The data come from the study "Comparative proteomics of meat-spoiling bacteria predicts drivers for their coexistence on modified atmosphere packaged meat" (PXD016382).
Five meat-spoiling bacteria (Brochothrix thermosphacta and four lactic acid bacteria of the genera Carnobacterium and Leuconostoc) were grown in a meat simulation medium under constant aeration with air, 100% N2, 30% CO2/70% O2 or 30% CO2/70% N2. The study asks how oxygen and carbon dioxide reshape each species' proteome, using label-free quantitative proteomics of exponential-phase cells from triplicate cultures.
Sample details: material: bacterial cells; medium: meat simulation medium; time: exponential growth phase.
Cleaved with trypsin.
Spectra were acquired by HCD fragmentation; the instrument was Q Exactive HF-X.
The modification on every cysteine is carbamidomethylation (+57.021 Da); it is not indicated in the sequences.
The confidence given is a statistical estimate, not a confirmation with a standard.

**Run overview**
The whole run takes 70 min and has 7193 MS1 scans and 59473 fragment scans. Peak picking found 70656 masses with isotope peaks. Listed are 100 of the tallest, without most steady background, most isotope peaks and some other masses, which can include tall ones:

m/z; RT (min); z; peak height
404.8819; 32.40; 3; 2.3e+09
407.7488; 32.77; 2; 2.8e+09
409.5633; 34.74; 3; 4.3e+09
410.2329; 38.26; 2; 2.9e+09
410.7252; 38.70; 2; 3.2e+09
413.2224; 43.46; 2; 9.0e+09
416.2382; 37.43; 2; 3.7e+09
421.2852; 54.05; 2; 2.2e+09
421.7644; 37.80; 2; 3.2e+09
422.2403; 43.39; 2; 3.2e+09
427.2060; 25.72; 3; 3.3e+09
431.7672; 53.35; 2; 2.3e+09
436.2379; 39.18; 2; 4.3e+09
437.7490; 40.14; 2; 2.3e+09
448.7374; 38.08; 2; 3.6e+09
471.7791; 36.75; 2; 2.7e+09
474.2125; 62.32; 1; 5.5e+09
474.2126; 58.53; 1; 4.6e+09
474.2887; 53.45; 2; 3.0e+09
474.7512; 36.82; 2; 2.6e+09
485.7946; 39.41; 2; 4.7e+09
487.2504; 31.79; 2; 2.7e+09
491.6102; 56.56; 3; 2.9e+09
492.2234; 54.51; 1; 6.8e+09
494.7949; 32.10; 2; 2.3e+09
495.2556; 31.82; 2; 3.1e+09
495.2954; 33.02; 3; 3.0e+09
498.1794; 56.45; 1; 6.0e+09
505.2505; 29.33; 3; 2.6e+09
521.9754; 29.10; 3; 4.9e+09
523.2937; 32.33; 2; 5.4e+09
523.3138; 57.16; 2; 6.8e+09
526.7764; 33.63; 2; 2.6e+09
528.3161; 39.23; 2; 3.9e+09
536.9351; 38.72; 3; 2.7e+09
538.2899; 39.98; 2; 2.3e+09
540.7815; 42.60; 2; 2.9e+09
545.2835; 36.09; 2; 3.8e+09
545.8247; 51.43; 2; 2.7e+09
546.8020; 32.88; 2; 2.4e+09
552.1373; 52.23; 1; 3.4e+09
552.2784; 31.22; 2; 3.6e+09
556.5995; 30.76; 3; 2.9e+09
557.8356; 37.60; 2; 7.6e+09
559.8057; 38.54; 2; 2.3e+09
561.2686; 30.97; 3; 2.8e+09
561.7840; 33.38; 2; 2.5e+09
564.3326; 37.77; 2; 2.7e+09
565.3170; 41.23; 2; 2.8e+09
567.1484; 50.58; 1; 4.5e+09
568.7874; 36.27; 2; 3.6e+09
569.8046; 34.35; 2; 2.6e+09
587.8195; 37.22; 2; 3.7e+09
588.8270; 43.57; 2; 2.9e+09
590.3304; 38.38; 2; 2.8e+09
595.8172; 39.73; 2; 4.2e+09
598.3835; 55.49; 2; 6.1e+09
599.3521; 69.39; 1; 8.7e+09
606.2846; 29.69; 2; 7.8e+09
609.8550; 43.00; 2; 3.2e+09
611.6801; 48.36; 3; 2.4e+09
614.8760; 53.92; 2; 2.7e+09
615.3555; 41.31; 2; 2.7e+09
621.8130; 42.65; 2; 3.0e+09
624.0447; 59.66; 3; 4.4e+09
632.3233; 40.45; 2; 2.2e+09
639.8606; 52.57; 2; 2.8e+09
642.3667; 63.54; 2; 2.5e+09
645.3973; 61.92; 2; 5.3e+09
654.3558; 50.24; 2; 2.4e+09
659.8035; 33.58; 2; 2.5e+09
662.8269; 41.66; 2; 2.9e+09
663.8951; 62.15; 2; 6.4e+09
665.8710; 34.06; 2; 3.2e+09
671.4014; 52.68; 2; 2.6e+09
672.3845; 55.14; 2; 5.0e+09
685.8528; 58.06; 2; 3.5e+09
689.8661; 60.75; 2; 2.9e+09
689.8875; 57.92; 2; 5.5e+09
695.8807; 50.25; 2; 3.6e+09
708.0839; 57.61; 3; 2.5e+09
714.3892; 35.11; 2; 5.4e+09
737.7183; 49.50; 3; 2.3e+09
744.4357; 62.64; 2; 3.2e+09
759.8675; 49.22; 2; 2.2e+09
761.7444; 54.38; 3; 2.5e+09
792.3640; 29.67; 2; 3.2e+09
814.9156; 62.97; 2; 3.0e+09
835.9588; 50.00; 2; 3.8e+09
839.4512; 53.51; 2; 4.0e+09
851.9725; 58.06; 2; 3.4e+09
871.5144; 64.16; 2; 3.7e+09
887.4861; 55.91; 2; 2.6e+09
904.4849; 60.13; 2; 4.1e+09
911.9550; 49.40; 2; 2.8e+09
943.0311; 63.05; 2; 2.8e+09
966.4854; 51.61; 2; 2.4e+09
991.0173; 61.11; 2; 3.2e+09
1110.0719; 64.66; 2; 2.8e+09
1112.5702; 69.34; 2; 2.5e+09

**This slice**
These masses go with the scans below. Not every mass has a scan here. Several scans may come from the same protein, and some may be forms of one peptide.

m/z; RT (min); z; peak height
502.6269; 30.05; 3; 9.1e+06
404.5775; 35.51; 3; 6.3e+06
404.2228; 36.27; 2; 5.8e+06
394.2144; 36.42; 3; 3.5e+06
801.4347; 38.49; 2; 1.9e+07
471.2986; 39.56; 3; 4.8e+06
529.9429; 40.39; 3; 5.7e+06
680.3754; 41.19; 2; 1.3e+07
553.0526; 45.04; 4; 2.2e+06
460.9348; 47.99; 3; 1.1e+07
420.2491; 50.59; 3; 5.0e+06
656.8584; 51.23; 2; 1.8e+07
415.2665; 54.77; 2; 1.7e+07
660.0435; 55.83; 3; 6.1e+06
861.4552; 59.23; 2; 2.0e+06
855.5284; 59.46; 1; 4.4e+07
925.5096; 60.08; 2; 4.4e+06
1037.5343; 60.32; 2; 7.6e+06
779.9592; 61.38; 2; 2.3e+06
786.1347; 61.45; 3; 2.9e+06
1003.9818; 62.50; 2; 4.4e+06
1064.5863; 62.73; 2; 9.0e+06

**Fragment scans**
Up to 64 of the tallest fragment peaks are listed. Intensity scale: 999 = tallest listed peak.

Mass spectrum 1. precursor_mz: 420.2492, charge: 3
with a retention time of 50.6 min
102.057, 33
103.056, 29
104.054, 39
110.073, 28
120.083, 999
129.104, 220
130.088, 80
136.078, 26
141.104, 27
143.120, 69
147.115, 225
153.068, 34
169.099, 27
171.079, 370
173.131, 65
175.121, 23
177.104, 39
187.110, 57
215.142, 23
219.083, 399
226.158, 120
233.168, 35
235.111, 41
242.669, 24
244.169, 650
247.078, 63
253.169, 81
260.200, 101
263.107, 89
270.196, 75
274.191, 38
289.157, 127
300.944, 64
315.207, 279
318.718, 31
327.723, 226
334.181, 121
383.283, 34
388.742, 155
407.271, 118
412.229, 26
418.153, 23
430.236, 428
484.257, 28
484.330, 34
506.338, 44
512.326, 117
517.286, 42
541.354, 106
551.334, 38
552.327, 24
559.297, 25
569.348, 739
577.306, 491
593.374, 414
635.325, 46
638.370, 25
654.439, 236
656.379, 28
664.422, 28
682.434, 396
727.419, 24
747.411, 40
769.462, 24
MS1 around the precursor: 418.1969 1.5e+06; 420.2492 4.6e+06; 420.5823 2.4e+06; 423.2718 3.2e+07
Explained peaks: {"y1": 147.115, "y2": 244.169, "y3": 315.207, "y4": 430.236, "y5": 577.306, "y5++": 289.157, "y7": 747.411, "b2": 270.196, "b3": 383.283, "b4": 512.326, "b5": 569.348, "b6": 682.434, "y1-H2O": 129.104, "y1-NH3": 130.088, "y2-H2O": 226.158, "y4-H2O": 412.229, "y5-H2O": 559.297, "b2-NH3": 253.169, "b5-H2O": 551.334, "b5-NH3": 552.327, "b6-H2O": 664.422, "a4": 484.330, "a5": 541.354, "a6": 654.439, "internal-AP-CO": 141.104, "internal-AP": 169.099, "internal-FD-CO": 235.111, "internal-FD": 263.107, "imm(E)": 102.057, "imm(F)": 120.083}
Peptide: LRLEGLFDAPK, secure, 99%

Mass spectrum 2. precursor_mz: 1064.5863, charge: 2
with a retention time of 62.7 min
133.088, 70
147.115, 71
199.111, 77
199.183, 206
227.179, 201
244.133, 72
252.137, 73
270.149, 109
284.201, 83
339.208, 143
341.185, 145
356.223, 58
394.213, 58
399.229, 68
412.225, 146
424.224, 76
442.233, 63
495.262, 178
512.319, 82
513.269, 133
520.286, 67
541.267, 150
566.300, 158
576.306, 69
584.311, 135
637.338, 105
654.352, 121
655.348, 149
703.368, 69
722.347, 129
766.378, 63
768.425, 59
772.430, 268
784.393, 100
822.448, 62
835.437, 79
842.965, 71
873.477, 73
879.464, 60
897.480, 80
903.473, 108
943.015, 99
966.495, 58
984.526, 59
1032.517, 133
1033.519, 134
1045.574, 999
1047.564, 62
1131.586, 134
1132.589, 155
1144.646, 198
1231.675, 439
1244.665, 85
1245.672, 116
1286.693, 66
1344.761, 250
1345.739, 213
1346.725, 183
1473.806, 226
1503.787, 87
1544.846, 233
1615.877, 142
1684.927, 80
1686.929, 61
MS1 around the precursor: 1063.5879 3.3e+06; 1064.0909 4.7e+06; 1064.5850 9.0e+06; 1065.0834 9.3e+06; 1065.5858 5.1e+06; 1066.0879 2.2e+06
Explained peaks: {"y1": 147.115, "y6": 722.347, "y7": 835.437, "y9": 1045.574, "y10": 1144.646, "y11": 1231.675, "y12": 1344.761, "y13": 1473.806, "y14": 1544.846, "y15": 1615.877, "y16": 1686.929, "y18++": 943.015, "b3": 244.133, "b4": 341.185, "b5": 442.233, "b6": 513.269, "b7": 584.311, "b8": 655.348, "b9": 784.393, "b10": 897.480, "y19-H2O++": 984.526, "b5-H2O": 424.224, "b6-H2O": 495.262, "b7-H2O": 566.300, "b8-H2O": 637.338, "b9-H2O": 766.378, "b10-H2O": 879.464, "b11-H2O": 966.495, "internal-TP": 199.111, "internal-ATP-H2O": 252.137, "internal-ATP": 270.149, "internal-PTAAA": 412.225, "internal-PTAAAE": 541.267}
Peptide: AATPTAAAELSVPLLADELM(+15.99)K, probable, 90%
Probably mixed in: IIESPLQTLVEMPVNTDVK, charge 2, m/z 1063.58; its peaks: b2 227.179, b3 356.223, y5 576.306, y7 772.430, y8 903.473, y9 1032.517, y10 1131.586, y11 1244.665

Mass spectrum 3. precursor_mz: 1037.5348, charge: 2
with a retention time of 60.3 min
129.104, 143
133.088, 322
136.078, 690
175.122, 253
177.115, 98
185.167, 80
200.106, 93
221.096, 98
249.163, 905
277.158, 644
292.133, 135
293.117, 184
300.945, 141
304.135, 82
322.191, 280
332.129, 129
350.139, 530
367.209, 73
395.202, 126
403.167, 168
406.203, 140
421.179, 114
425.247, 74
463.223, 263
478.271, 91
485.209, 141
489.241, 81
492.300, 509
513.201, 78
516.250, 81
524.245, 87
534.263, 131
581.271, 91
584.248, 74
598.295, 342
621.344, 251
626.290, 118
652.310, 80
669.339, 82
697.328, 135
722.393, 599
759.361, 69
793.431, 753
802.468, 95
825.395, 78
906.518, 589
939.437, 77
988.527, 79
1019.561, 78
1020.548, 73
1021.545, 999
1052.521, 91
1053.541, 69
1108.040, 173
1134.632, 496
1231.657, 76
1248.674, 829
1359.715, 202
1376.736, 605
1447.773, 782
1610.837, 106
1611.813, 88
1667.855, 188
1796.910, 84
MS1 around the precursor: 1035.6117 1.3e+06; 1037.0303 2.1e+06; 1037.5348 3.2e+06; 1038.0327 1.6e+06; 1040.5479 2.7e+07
Explained peaks: {"y1": 175.122, "y2": 322.191, "y4": 492.300, "y5": 621.344, "y6": 722.393, "y7": 793.431, "y8": 906.518, "y9": 1021.545, "y10": 1134.632, "y11": 1248.674, "y12": 1376.736, "y13": 1447.773, "y14": 1610.837, "y15": 1667.855, "y16": 1796.910, "b2": 277.158, "b3": 406.203, "b4": 463.223, "b5": 626.290, "b6": 697.328, "b7": 825.395, "b8": 939.437, "b9": 1052.521, "y11-NH3": 1231.657, "y12-NH3": 1359.715, "a2": 249.163, "a5": 598.295, "internal-AQ": 200.106, "internal-GY": 221.096, "internal-GYA": 292.133, "internal-YE": 293.117, "internal-YEG-H2O": 332.129, "internal-YEG": 350.139, "internal-EGYA": 421.179, "internal-YEGY": 513.201, "imm(Y)": 136.078}
Peptide: LYEGYAQNLDLATEGLFR picked at isotope +1, uncertain, 50%; else LYEGYAQNLDIATEGLFR picked at isotope +1, uncertain, 50%

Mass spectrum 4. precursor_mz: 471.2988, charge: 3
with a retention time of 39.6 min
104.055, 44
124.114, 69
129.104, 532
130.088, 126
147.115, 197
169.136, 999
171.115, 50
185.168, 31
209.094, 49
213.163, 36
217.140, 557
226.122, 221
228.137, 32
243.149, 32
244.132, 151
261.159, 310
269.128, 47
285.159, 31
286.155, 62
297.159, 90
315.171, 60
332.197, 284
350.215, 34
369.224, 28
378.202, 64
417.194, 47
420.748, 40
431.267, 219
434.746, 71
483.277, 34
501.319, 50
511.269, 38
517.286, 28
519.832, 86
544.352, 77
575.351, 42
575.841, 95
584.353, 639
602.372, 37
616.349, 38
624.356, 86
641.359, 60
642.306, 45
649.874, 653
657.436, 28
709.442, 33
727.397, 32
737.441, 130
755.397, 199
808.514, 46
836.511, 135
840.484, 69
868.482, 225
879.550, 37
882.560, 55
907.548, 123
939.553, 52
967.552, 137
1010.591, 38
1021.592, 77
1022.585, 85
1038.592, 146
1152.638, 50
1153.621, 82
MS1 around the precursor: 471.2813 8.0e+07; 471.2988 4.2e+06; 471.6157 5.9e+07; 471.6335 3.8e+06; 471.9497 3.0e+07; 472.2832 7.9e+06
Explained peaks: no assignments
Peptide: no peptide assigned

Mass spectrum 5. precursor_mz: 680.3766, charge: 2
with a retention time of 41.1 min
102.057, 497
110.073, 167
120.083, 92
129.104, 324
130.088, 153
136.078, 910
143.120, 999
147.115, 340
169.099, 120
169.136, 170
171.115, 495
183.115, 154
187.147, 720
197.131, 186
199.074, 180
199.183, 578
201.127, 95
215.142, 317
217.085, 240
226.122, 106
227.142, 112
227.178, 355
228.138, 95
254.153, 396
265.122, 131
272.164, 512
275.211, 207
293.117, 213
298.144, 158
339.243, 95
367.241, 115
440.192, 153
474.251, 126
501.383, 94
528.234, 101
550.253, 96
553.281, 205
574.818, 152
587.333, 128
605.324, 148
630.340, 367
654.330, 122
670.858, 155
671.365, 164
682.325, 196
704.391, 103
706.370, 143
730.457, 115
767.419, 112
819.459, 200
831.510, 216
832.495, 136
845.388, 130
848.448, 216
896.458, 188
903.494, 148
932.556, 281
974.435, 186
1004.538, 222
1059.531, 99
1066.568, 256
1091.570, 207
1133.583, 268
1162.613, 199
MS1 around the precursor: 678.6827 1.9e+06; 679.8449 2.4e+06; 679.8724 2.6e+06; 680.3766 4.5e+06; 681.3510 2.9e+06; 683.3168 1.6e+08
Explained peaks: {"y1": 147.115, "y5": 605.324, "y6": 704.391, "y8": 903.494, "y9": 1004.538, "y10": 1133.583, "b2": 227.178, "y1-H2O": 129.104, "y1-NH3": 130.088, "a2": 199.183, "imm(E)": 102.057}
Peptide: LLETAQVEEVTK, probable, 90%

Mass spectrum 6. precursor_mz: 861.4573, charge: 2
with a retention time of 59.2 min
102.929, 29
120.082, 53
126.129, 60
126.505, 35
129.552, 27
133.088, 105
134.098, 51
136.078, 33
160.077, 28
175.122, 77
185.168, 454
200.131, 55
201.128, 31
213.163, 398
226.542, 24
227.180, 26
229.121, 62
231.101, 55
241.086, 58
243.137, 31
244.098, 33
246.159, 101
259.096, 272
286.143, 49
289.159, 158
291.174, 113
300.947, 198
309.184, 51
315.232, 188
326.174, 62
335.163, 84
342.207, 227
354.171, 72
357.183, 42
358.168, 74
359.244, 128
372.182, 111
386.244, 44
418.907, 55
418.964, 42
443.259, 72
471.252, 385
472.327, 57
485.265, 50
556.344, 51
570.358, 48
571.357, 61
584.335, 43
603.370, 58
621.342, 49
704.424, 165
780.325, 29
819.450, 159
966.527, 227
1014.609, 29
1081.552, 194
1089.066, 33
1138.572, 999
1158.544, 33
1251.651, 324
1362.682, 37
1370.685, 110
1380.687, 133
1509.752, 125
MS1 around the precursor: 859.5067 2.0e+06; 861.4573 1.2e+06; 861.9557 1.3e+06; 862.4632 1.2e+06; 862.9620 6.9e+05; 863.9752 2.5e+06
Explained peaks: {"y1": 175.122, "y2": 246.159, "y3": 359.244, "y4": 472.327, "y5": 603.370, "y6": 704.424, "y7": 819.450, "y8": 966.527, "y9": 1081.552, "y10": 1138.572, "y11": 1251.651, "y12": 1380.687, "y13": 1509.752, "b2": 213.163, "b3": 342.207, "b4": 471.252, "b5": 584.335, "y12-H2O": 1362.682, "a2": 185.168, "a4": 443.259, "a5": 556.344, "internal-VE-CO": 201.128, "internal-II": 227.180, "internal-VE": 229.121, "internal-EE-CO": 231.101, "internal-EE-H2O": 241.086, "internal-EI": 243.137, "internal-EE": 259.096, "internal-IGD": 286.143, "internal-EEI-H2O": 354.171, "internal-VEE": 358.168, "internal-EEI": 372.182, "imm(F)": 120.082}
Peptide: LVEEIGDFDTMIIAR, secure, 99%

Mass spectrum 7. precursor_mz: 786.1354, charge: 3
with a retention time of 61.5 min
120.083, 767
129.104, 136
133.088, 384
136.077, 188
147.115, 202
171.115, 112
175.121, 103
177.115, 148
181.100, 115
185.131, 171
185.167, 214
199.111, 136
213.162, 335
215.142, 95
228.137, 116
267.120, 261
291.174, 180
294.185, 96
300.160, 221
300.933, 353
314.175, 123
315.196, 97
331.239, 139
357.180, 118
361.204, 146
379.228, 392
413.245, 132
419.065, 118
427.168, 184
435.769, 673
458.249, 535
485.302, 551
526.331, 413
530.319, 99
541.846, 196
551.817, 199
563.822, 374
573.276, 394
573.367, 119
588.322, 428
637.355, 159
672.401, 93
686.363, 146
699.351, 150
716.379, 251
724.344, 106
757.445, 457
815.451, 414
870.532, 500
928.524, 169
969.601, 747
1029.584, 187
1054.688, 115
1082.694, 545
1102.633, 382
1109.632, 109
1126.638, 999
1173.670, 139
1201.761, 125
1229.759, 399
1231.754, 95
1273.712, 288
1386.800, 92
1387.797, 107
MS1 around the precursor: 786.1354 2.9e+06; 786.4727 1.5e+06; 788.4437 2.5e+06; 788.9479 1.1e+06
Explained peaks: {"y1": 147.115, "y6": 588.322, "y7": 716.379, "y8": 815.451, "y10": 1029.584, "y11": 1126.638, "y11++": 563.822, "y12": 1273.712, "y12++": 637.355, "y13": 1386.800, "b4": 530.319, "b5++": 315.196, "b6": 757.445, "b6++": 379.228, "b7": 870.532, "b7++": 435.769, "b8": 969.601, "b8++": 485.302, "b9": 1082.694, "b9++": 541.846, "b10": 1229.759, "y1-H2O": 129.104, "y7-NH3": 699.351, "a9": 1054.688, "a10": 1201.761, "internal-PT-CO": 171.115, "internal-PT-H2O": 181.100, "internal-IV-CO": 185.167, "internal-PT": 199.111, "internal-IV": 213.162, "internal-TL": 215.142, "internal-VQ": 228.137, "imm(F)": 120.083, "imm(Y)": 136.077, "y13 M+1": 1387.797}
Peptide: RYPIVQLVIFPTLVQGNQAAK picked at isotope +1, secure, 99%

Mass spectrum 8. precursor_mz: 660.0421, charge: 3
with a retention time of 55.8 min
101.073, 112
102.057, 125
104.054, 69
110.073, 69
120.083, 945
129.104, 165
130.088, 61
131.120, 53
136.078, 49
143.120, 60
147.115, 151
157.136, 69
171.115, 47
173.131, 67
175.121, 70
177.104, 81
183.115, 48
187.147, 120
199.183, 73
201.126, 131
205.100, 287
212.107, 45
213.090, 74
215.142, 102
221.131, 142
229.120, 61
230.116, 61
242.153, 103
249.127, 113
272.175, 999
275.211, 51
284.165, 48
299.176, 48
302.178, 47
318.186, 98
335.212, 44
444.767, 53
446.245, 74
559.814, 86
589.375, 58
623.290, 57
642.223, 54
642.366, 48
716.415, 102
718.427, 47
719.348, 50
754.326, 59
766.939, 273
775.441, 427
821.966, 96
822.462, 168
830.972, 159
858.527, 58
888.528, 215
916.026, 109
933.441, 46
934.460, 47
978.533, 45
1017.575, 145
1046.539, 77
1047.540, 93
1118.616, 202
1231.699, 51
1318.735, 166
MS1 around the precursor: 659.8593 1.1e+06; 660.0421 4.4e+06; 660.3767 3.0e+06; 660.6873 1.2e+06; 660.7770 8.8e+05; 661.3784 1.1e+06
Explained peaks: {"y1": 147.115, "y2": 275.211, "y5": 589.375, "y7": 775.441, "y8": 888.528, "y8++": 444.767, "y9": 1017.575, "y10": 1118.616, "y10++": 559.814, "y11": 1231.699, "y12": 1318.735, "y13++": 716.415, "y14++": 766.939, "y15++": 830.972, "y17++": 916.026, "b2": 205.100, "b3": 318.186, "b4": 446.245, "y1-H2O": 129.104, "y1-NH3": 130.088, "y15-H2O++": 821.966, "y15-NH3++": 822.462, "b6-H2O": 642.366, "a2": 177.104, "internal-GL-CO": 143.120, "internal-GL": 171.115, "internal-IS-CO": 173.131, "internal-IS-H2O": 183.115, "internal-TI-CO": 187.147, "internal-IS": 201.126, "internal-QT-H2O": 212.107, "internal-TI": 215.142, "internal-QT": 230.116, "internal-LQ": 242.153, "internal-GLQ": 299.176, "imm(Q)": 101.073, "imm(E)": 102.057, "imm(F)": 120.083}
Peptide: FGLQTISLTELGENSLKK, secure, 99%

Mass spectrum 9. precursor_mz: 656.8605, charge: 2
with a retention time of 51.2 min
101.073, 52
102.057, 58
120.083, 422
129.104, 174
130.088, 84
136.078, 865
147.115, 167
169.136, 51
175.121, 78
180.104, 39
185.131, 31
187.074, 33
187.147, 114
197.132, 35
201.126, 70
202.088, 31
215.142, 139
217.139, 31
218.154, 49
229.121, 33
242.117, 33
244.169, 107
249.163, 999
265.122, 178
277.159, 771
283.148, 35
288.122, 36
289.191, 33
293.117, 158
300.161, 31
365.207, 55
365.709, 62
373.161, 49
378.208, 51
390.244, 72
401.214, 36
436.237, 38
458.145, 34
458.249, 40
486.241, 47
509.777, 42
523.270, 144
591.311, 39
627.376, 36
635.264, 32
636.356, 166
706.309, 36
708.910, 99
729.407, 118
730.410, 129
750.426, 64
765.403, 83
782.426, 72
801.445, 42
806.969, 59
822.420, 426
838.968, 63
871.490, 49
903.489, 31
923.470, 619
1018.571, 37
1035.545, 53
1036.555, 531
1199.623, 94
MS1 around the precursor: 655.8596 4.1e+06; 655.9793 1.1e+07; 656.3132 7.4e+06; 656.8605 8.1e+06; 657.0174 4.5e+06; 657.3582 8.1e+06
Explained peaks: {"y1": 175.121, "y3": 436.237, "y4": 523.270, "y5": 636.356, "y6": 765.403, "y7": 822.420, "y8": 923.470, "y9": 1036.555, "y10": 1199.623, "b2": 277.159, "b3": 390.244, "y9-H2O++": 509.777, "y10-H2O++": 591.311, "a2": 249.163, "internal-GE": 187.074, "internal-LT-CO": 187.147, "internal-LT-H2O": 197.132, "internal-IS": 201.126, "internal-LT": 215.142, "internal-TGE": 288.122, "internal-GEI": 300.161, "internal-YLT": 378.208, "imm(E)": 102.057, "imm(F)": 120.083, "imm(Y)": 136.078}
Peptide: IYLTGEISNFR, secure, 99%

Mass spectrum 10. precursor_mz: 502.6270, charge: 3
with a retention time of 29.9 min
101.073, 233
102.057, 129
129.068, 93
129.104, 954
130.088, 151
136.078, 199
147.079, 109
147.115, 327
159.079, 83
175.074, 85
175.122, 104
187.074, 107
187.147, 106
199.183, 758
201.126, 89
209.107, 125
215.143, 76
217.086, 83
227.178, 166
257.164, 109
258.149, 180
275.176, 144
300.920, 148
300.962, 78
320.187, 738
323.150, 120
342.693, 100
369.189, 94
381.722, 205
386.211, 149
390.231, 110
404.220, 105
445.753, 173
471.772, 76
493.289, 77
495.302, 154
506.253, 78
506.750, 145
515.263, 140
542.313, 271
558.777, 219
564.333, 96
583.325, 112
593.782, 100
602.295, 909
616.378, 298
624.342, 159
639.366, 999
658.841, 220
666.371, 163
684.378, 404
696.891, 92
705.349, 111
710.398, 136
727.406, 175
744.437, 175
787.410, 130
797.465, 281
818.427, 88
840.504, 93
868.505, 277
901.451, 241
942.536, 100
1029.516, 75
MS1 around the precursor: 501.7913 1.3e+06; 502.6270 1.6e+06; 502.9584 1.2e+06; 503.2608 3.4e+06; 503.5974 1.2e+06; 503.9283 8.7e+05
Explained peaks: {"y1": 147.115, "y2": 275.176, "y3": 404.220, "y5": 616.378, "y6": 744.437, "y8": 942.536, "y8++": 471.772, "y12++": 696.891, "b5": 564.333, "b7++": 381.722, "b8++": 445.753, "y1-H2O": 129.104, "y1-NH3": 130.088, "y2-H2O": 257.164, "y2-NH3": 258.149, "y3-H2O": 386.211, "y6-NH3": 727.406, "b9-H2O++": 493.289, "imm(Q)": 101.073, "imm(E)": 102.057}
Peptide: LKAHNPTQLVEQK, secure, 99%

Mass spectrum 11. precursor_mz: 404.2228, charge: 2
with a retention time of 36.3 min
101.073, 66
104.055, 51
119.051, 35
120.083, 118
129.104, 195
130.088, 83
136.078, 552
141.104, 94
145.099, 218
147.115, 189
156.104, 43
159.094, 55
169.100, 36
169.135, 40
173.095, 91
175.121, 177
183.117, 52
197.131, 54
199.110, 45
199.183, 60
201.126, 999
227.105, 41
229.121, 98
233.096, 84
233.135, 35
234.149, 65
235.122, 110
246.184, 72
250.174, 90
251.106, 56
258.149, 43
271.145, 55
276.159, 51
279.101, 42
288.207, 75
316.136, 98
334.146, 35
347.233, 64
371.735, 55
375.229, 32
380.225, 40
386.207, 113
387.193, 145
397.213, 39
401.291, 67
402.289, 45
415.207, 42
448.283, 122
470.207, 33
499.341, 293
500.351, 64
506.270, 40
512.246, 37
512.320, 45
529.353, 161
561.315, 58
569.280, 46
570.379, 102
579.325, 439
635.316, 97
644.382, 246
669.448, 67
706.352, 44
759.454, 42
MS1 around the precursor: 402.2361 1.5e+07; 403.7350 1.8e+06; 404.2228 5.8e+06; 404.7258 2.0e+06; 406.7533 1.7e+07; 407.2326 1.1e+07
Explained peaks: {"y1": 147.115, "y2": 246.184, "y3": 347.233, "y4": 448.283, "y5": 579.325, "b2": 229.121, "y1-H2O": 129.104, "y1-NH3": 130.088, "y5-H2O": 561.315, "a2": 201.126, "internal-MTT-H2O": 316.136, "internal-MTT": 334.146, "imm(M)": 104.055}
Peptide: DIMTTVK, secure, 99%

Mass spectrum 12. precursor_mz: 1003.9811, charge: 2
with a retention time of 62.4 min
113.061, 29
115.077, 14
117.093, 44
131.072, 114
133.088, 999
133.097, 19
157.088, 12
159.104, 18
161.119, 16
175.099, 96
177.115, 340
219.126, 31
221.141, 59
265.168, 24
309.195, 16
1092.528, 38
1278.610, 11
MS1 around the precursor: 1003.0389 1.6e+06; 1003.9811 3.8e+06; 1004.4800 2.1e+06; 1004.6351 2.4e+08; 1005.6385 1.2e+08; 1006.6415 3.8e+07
Explained peaks: {"y9": 1092.528, "y10": 1278.610}
Peptide: GGGSIEDLWPFNEEMVAR, uncertain, 60%

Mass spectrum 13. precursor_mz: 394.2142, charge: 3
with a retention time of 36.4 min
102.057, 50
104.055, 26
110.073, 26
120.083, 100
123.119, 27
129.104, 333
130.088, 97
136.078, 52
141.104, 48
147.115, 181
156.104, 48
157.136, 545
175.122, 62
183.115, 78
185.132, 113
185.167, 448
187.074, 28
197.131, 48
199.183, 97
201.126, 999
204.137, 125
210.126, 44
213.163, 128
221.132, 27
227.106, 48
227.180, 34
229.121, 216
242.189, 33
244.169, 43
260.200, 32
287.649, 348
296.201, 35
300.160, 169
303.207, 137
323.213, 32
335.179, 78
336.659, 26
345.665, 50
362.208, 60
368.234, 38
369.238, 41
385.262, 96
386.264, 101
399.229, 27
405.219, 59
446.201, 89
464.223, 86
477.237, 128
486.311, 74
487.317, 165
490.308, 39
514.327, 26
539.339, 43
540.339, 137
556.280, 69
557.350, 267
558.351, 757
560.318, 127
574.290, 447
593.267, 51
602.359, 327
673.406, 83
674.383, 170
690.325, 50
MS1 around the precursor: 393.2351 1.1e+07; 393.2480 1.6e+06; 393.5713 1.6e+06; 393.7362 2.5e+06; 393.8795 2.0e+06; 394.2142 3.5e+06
Explained peaks: {"y1": 147.115, "y3": 335.179, "y4": 464.223, "y5": 593.267, "y6": 690.325, "y6++": 345.665, "b2": 242.189, "b4": 490.308, "y1-H2O": 129.104, "y1-NH3": 130.088, "y6-H2O++": 336.659, "imm(E)": 102.057, "imm(M)": 104.055, "imm(F)": 120.083}
Peptide: LKFTPEEGMK picked at isotope +1, probable, 90%

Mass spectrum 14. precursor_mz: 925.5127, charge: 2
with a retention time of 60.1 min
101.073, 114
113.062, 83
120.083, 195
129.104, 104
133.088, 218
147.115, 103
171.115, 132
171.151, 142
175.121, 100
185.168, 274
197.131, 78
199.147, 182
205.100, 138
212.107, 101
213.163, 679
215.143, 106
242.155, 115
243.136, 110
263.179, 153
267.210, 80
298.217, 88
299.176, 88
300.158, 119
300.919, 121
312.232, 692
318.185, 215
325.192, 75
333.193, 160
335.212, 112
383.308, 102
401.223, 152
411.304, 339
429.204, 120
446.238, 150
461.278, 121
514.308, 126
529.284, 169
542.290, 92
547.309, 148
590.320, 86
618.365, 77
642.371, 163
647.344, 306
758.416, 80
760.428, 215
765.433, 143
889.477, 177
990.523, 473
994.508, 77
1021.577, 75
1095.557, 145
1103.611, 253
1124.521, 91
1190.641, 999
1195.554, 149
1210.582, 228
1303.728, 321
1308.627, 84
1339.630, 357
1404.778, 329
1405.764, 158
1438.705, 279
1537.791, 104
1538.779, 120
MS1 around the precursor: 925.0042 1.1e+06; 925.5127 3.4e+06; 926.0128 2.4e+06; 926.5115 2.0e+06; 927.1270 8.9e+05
Compared with scan 8, the neutral mass is about 128.09 Da lighter. The peaks in common include that scan's b2, b3 and y1. Moved by the same mass: that scan's y5 to 461.278 (y4 here), y7 to 647.344 (y6 here), y8 to 760.428 (y7 here), y9 to 889.477 (y8 here), y10 to 990.523 (y9 here).
Explained peaks: {"y1": 147.115, "y4": 461.278, "y5": 590.320, "y6": 647.344, "y7": 760.428, "y8": 889.477, "y9": 990.523, "y10": 1103.611, "y11": 1190.641, "y12": 1303.728, "y13": 1404.778, "b2": 205.100, "b3": 318.185, "y1-H2O": 129.104, "y14-NH3++": 758.416, "b5-H2O": 529.284, "b6-H2O": 642.371, "internal-GLQ": 299.176, "internal-ELG": 300.158, "internal-ELGE": 429.204, "imm(Q)": 101.073, "imm(F)": 120.083}
Peptide: FGLQTISLTELGENSLK, secure, 99%

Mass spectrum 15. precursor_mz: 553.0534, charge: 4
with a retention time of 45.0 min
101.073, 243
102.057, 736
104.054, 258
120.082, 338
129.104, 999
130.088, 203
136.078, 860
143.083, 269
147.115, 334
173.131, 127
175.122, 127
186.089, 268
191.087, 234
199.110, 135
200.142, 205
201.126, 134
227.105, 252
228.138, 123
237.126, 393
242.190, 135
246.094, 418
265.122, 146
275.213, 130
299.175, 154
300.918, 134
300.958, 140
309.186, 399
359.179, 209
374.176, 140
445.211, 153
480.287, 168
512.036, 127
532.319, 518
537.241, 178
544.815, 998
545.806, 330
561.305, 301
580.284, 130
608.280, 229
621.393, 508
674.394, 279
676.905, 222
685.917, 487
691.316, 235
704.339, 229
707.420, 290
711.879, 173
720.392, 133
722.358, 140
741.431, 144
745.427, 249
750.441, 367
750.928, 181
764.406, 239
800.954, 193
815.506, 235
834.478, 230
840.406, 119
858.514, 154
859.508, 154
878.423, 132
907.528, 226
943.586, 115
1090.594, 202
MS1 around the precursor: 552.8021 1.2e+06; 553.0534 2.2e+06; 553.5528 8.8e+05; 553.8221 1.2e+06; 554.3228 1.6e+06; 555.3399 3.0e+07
Explained peaks: {"y1": 147.115, "y2": 275.213, "y5": 532.319, "y10++": 545.806, "b2": 201.126, "b7": 722.358, "y1-H2O": 129.104, "y1-NH3": 130.088, "y7-H2O": 741.431, "b7-H2O": 704.339, "a2": 173.131, "imm(Q)": 101.073, "imm(F)": 120.082}
Peptide: LSHPDATVIGQPFSNLADAKK, probable, 90%; else YPEFATEEGQLKGIEQLKK picked at isotope +1, outside chance, 5%
Probably mixed in: MNLAISEAVR, charge 2, m/z 552.31; its peaks: y1 175.122, b2 246.094, b3 359.179, y5 561.305, y6 674.394, y7 745.427, y8 858.514

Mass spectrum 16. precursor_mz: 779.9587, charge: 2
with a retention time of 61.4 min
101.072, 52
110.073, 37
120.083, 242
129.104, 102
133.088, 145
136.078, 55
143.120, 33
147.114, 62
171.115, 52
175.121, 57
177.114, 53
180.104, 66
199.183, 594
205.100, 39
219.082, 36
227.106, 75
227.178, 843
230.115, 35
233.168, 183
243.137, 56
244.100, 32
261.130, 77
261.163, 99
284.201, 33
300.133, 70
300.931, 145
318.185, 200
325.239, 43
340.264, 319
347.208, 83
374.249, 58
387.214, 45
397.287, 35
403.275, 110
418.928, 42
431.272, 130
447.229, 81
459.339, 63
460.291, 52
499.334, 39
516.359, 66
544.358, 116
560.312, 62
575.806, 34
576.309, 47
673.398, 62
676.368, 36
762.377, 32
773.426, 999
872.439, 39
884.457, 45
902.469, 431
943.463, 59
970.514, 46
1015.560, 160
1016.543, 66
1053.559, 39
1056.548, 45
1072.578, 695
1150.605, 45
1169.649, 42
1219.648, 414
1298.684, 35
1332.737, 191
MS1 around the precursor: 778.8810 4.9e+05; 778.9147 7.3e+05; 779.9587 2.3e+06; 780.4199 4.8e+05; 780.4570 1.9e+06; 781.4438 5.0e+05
Explained peaks: {"y1": 175.121, "y3": 347.208, "y4": 460.291, "y6": 676.368, "y7": 773.426, "y7++": 387.214, "y8": 902.469, "y9": 1015.560, "y10": 1072.578, "y11": 1219.648, "y12": 1332.737, "b2": 227.178, "b3": 340.264, "b5": 544.358, "y8-H2O": 884.457, "a2": 199.183, "a5": 516.359, "internal-GL-CO": 143.120, "internal-GL": 171.115, "internal-FG": 205.100, "internal-EP": 227.106, "internal-LF-CO": 233.168, "internal-LE": 243.137, "internal-LF": 261.163, "internal-LFG": 318.185, "internal-ILF": 374.249, "internal-ILFG": 431.272, "internal-FGLE": 447.229, "imm(F)": 120.083}
Peptide: LILFGLEPSEIATR, secure, 99%

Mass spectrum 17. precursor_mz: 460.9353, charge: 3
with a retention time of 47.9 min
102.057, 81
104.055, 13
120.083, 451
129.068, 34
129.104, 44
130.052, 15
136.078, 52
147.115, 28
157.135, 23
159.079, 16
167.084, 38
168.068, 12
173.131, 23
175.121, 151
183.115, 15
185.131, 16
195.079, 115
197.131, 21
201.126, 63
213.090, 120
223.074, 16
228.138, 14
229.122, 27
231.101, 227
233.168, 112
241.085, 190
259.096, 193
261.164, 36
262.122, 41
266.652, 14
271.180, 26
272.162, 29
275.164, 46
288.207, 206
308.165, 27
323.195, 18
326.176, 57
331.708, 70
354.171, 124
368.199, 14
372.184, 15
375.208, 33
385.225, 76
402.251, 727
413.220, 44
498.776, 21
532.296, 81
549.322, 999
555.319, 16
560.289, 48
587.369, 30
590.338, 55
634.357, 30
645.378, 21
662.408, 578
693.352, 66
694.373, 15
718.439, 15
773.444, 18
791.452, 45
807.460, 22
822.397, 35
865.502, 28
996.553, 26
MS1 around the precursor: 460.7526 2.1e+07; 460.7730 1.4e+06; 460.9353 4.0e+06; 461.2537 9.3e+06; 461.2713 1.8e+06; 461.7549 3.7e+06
Explained peaks: {"y1": 147.115, "y5": 590.338, "y6": 718.439, "y7": 865.502, "y8": 996.553, "y8++": 498.776, "y9++": 555.319, "y11++": 634.357, "b2": 201.126, "b3": 272.162, "b7": 791.452, "y1-H2O": 129.104, "b2-H2O": 183.115, "b7-H2O": 773.444, "a2": 173.131, "imm(M)": 104.055, "imm(F)": 120.083}
Peptide: ISAIMFKPAFQK, probable, 90%
Probably mixed in: EELFNLR, charge 2, m/z 460.75; its peaks: y1 175.121, b2 259.096, y2 288.207, b3 372.184, y3 402.251, y4 549.322, y5 662.408

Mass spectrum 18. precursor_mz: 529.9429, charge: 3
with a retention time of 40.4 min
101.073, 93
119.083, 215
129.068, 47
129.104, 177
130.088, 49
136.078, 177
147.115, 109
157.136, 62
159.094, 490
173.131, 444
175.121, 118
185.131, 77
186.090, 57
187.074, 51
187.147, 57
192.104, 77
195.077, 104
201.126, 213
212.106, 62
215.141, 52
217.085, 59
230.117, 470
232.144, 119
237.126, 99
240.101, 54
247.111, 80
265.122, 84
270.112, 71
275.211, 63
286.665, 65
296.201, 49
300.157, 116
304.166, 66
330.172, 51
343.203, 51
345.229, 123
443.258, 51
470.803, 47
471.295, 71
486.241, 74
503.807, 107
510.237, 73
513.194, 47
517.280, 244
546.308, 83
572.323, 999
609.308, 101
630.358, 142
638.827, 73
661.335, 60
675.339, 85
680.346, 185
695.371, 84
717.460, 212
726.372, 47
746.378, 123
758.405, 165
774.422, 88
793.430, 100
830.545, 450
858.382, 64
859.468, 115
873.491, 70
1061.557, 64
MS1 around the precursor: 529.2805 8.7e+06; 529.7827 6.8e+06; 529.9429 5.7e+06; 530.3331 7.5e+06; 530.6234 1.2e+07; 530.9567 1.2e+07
Explained peaks: {"y1": 175.121, "y3": 345.229, "y5": 517.280, "b8": 858.382, "imm(Q)": 101.073, "imm(Y)": 136.078}
Peptide: GHYSVQEGVLGDGIR picked at isotope +1, favoured, 70%

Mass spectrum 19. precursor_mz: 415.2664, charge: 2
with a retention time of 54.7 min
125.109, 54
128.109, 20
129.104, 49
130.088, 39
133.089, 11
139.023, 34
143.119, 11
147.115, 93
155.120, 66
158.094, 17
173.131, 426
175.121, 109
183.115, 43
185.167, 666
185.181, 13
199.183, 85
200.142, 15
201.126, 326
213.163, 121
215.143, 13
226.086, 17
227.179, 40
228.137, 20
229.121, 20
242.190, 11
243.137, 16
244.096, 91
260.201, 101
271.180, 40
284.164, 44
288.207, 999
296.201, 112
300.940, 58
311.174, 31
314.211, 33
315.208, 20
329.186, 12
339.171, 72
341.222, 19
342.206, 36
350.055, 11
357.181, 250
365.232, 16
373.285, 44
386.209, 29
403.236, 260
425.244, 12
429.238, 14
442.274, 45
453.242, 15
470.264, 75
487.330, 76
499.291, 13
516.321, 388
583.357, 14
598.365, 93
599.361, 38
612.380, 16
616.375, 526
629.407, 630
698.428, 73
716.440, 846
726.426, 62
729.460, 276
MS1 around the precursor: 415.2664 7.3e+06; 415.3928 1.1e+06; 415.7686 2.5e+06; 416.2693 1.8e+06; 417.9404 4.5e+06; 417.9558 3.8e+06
Explained peaks: {"y1": 175.121, "y2": 288.207, "y3": 403.236, "y4": 516.321, "y5": 629.407, "y5++": 315.208, "y6": 716.440, "b2": 201.126, "b3": 314.211, "y1-NH3": 158.094, "y2-NH3": 271.180, "y3-NH3": 386.209, "y4-NH3": 499.291, "y5-NH3": 612.380, "y6-H2O": 698.428, "b2-H2O": 183.115, "b3-H2O": 296.201, "a2": 173.131, "internal-LL-CO": 199.183, "internal-LL": 227.179, "internal-LD": 229.121, "internal-LLD": 342.206, "internal-SLLD": 429.238}
Peptide: LSLLDLR, secure, 99%

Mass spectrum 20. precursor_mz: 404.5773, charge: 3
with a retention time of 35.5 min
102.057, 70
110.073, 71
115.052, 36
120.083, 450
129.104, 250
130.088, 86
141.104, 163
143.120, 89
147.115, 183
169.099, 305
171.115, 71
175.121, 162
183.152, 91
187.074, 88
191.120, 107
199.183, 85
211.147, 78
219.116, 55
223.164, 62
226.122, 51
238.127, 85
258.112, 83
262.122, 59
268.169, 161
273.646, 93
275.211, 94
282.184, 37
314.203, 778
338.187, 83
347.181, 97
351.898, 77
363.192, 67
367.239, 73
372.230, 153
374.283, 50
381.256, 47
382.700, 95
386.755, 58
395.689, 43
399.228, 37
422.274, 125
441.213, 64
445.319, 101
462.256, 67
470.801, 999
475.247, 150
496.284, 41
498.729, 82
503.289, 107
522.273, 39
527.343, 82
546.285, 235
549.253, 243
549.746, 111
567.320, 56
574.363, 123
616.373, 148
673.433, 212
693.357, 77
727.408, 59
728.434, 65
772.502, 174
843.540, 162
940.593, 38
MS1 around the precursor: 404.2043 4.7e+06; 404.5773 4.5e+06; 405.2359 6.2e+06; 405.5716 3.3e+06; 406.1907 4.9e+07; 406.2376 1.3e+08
Explained peaks: {"y1": 147.115, "y3": 372.230, "y6": 728.434, "b2": 171.115, "y1-NH3": 130.088, "a2": 143.120}
Peptide: IGEAILKDPQK, outside chance, 30%

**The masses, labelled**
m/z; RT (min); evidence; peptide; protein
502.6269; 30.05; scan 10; LKAHNPTQLVEQK; xseA
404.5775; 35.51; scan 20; IGEAILKDPQK (only a guess); RpiR family transcriptional regulator (A0A7Z8D0W2), if the peptide is right
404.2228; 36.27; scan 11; DIMTTVK; xseA
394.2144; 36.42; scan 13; LKFTPEEGMK picked at isotope +1; xseA
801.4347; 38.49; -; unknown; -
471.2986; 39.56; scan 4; unknown; -
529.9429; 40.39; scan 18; GHYSVQEGVLGDGIR picked at isotope +1 (uncertain); histidine kinase (A0A5F0MV19), if the peptide is right
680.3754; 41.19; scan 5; LLETAQVEEVTK; RpiR family transcriptional regulator (A0A7Z8D0W2)
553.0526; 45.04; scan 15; LSHPDATVIGQPFSNLADAKK; histidine kinase (A0A5F0MV19)
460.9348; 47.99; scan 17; ISAIMFKPAFQK; xseA
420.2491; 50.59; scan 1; LRLEGLFDAPK; xseA
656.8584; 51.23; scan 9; IYLTGEISNFR; xseA
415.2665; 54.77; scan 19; LSLLDLR; xseA
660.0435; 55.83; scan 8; FGLQTISLTELGENSLKK; RpiR family transcriptional regulator (A0A7Z8D0W2)
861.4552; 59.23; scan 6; LVEEIGDFDTMIIAR; xseA
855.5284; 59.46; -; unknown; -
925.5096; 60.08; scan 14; FGLQTISLTELGENSLK; RpiR family transcriptional regulator (A0A7Z8D0W2)
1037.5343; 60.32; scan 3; LYEGYAQNLDLATEGLFR picked at isotope +1 (I or L uncertain); xseA
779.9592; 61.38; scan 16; LILFGLEPSEIATR; histidine kinase (A0A5F0MV19)
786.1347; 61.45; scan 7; RYPIVQLVIFPTLVQGNQAAK picked at isotope +1; xseA
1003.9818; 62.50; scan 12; GGGSIEDLWPFNEEMVAR (uncertain); xseA, if the peptide is right
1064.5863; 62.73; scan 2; AATPTAAAELSVPLLADELM(+15.99)K; xseA

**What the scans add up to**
- Scans 1, 2, 3, 6, 7, 9, 10, 11, 13, 17 and 19: 11 peptides of Exodeoxyribonuclease 7 large subunit (xseA, A0A2R8A1P5). These scans cover residues 28-38, 56-77, 119-129, 152-158, 160-180, 188-202, 250-270, 308-325 and 338-357 of its 445 residues. Scan 12 may belong here too.
- Scans 5, 8 and 14: 3 peptides of RpiR family transcriptional regulator (CKN69_05710, A0A7Z8D0W2). These scans cover residues 114-125 and 203-220 of its 281 residues. Scan 20 may belong here too.
- Scans 15 and 16: 2 peptides of histidine kinase (CKN69_07250, A0A5F0MV19). These scans cover residues 103-123 and 203-216 of its 540 residues. Scan 18 may belong here too.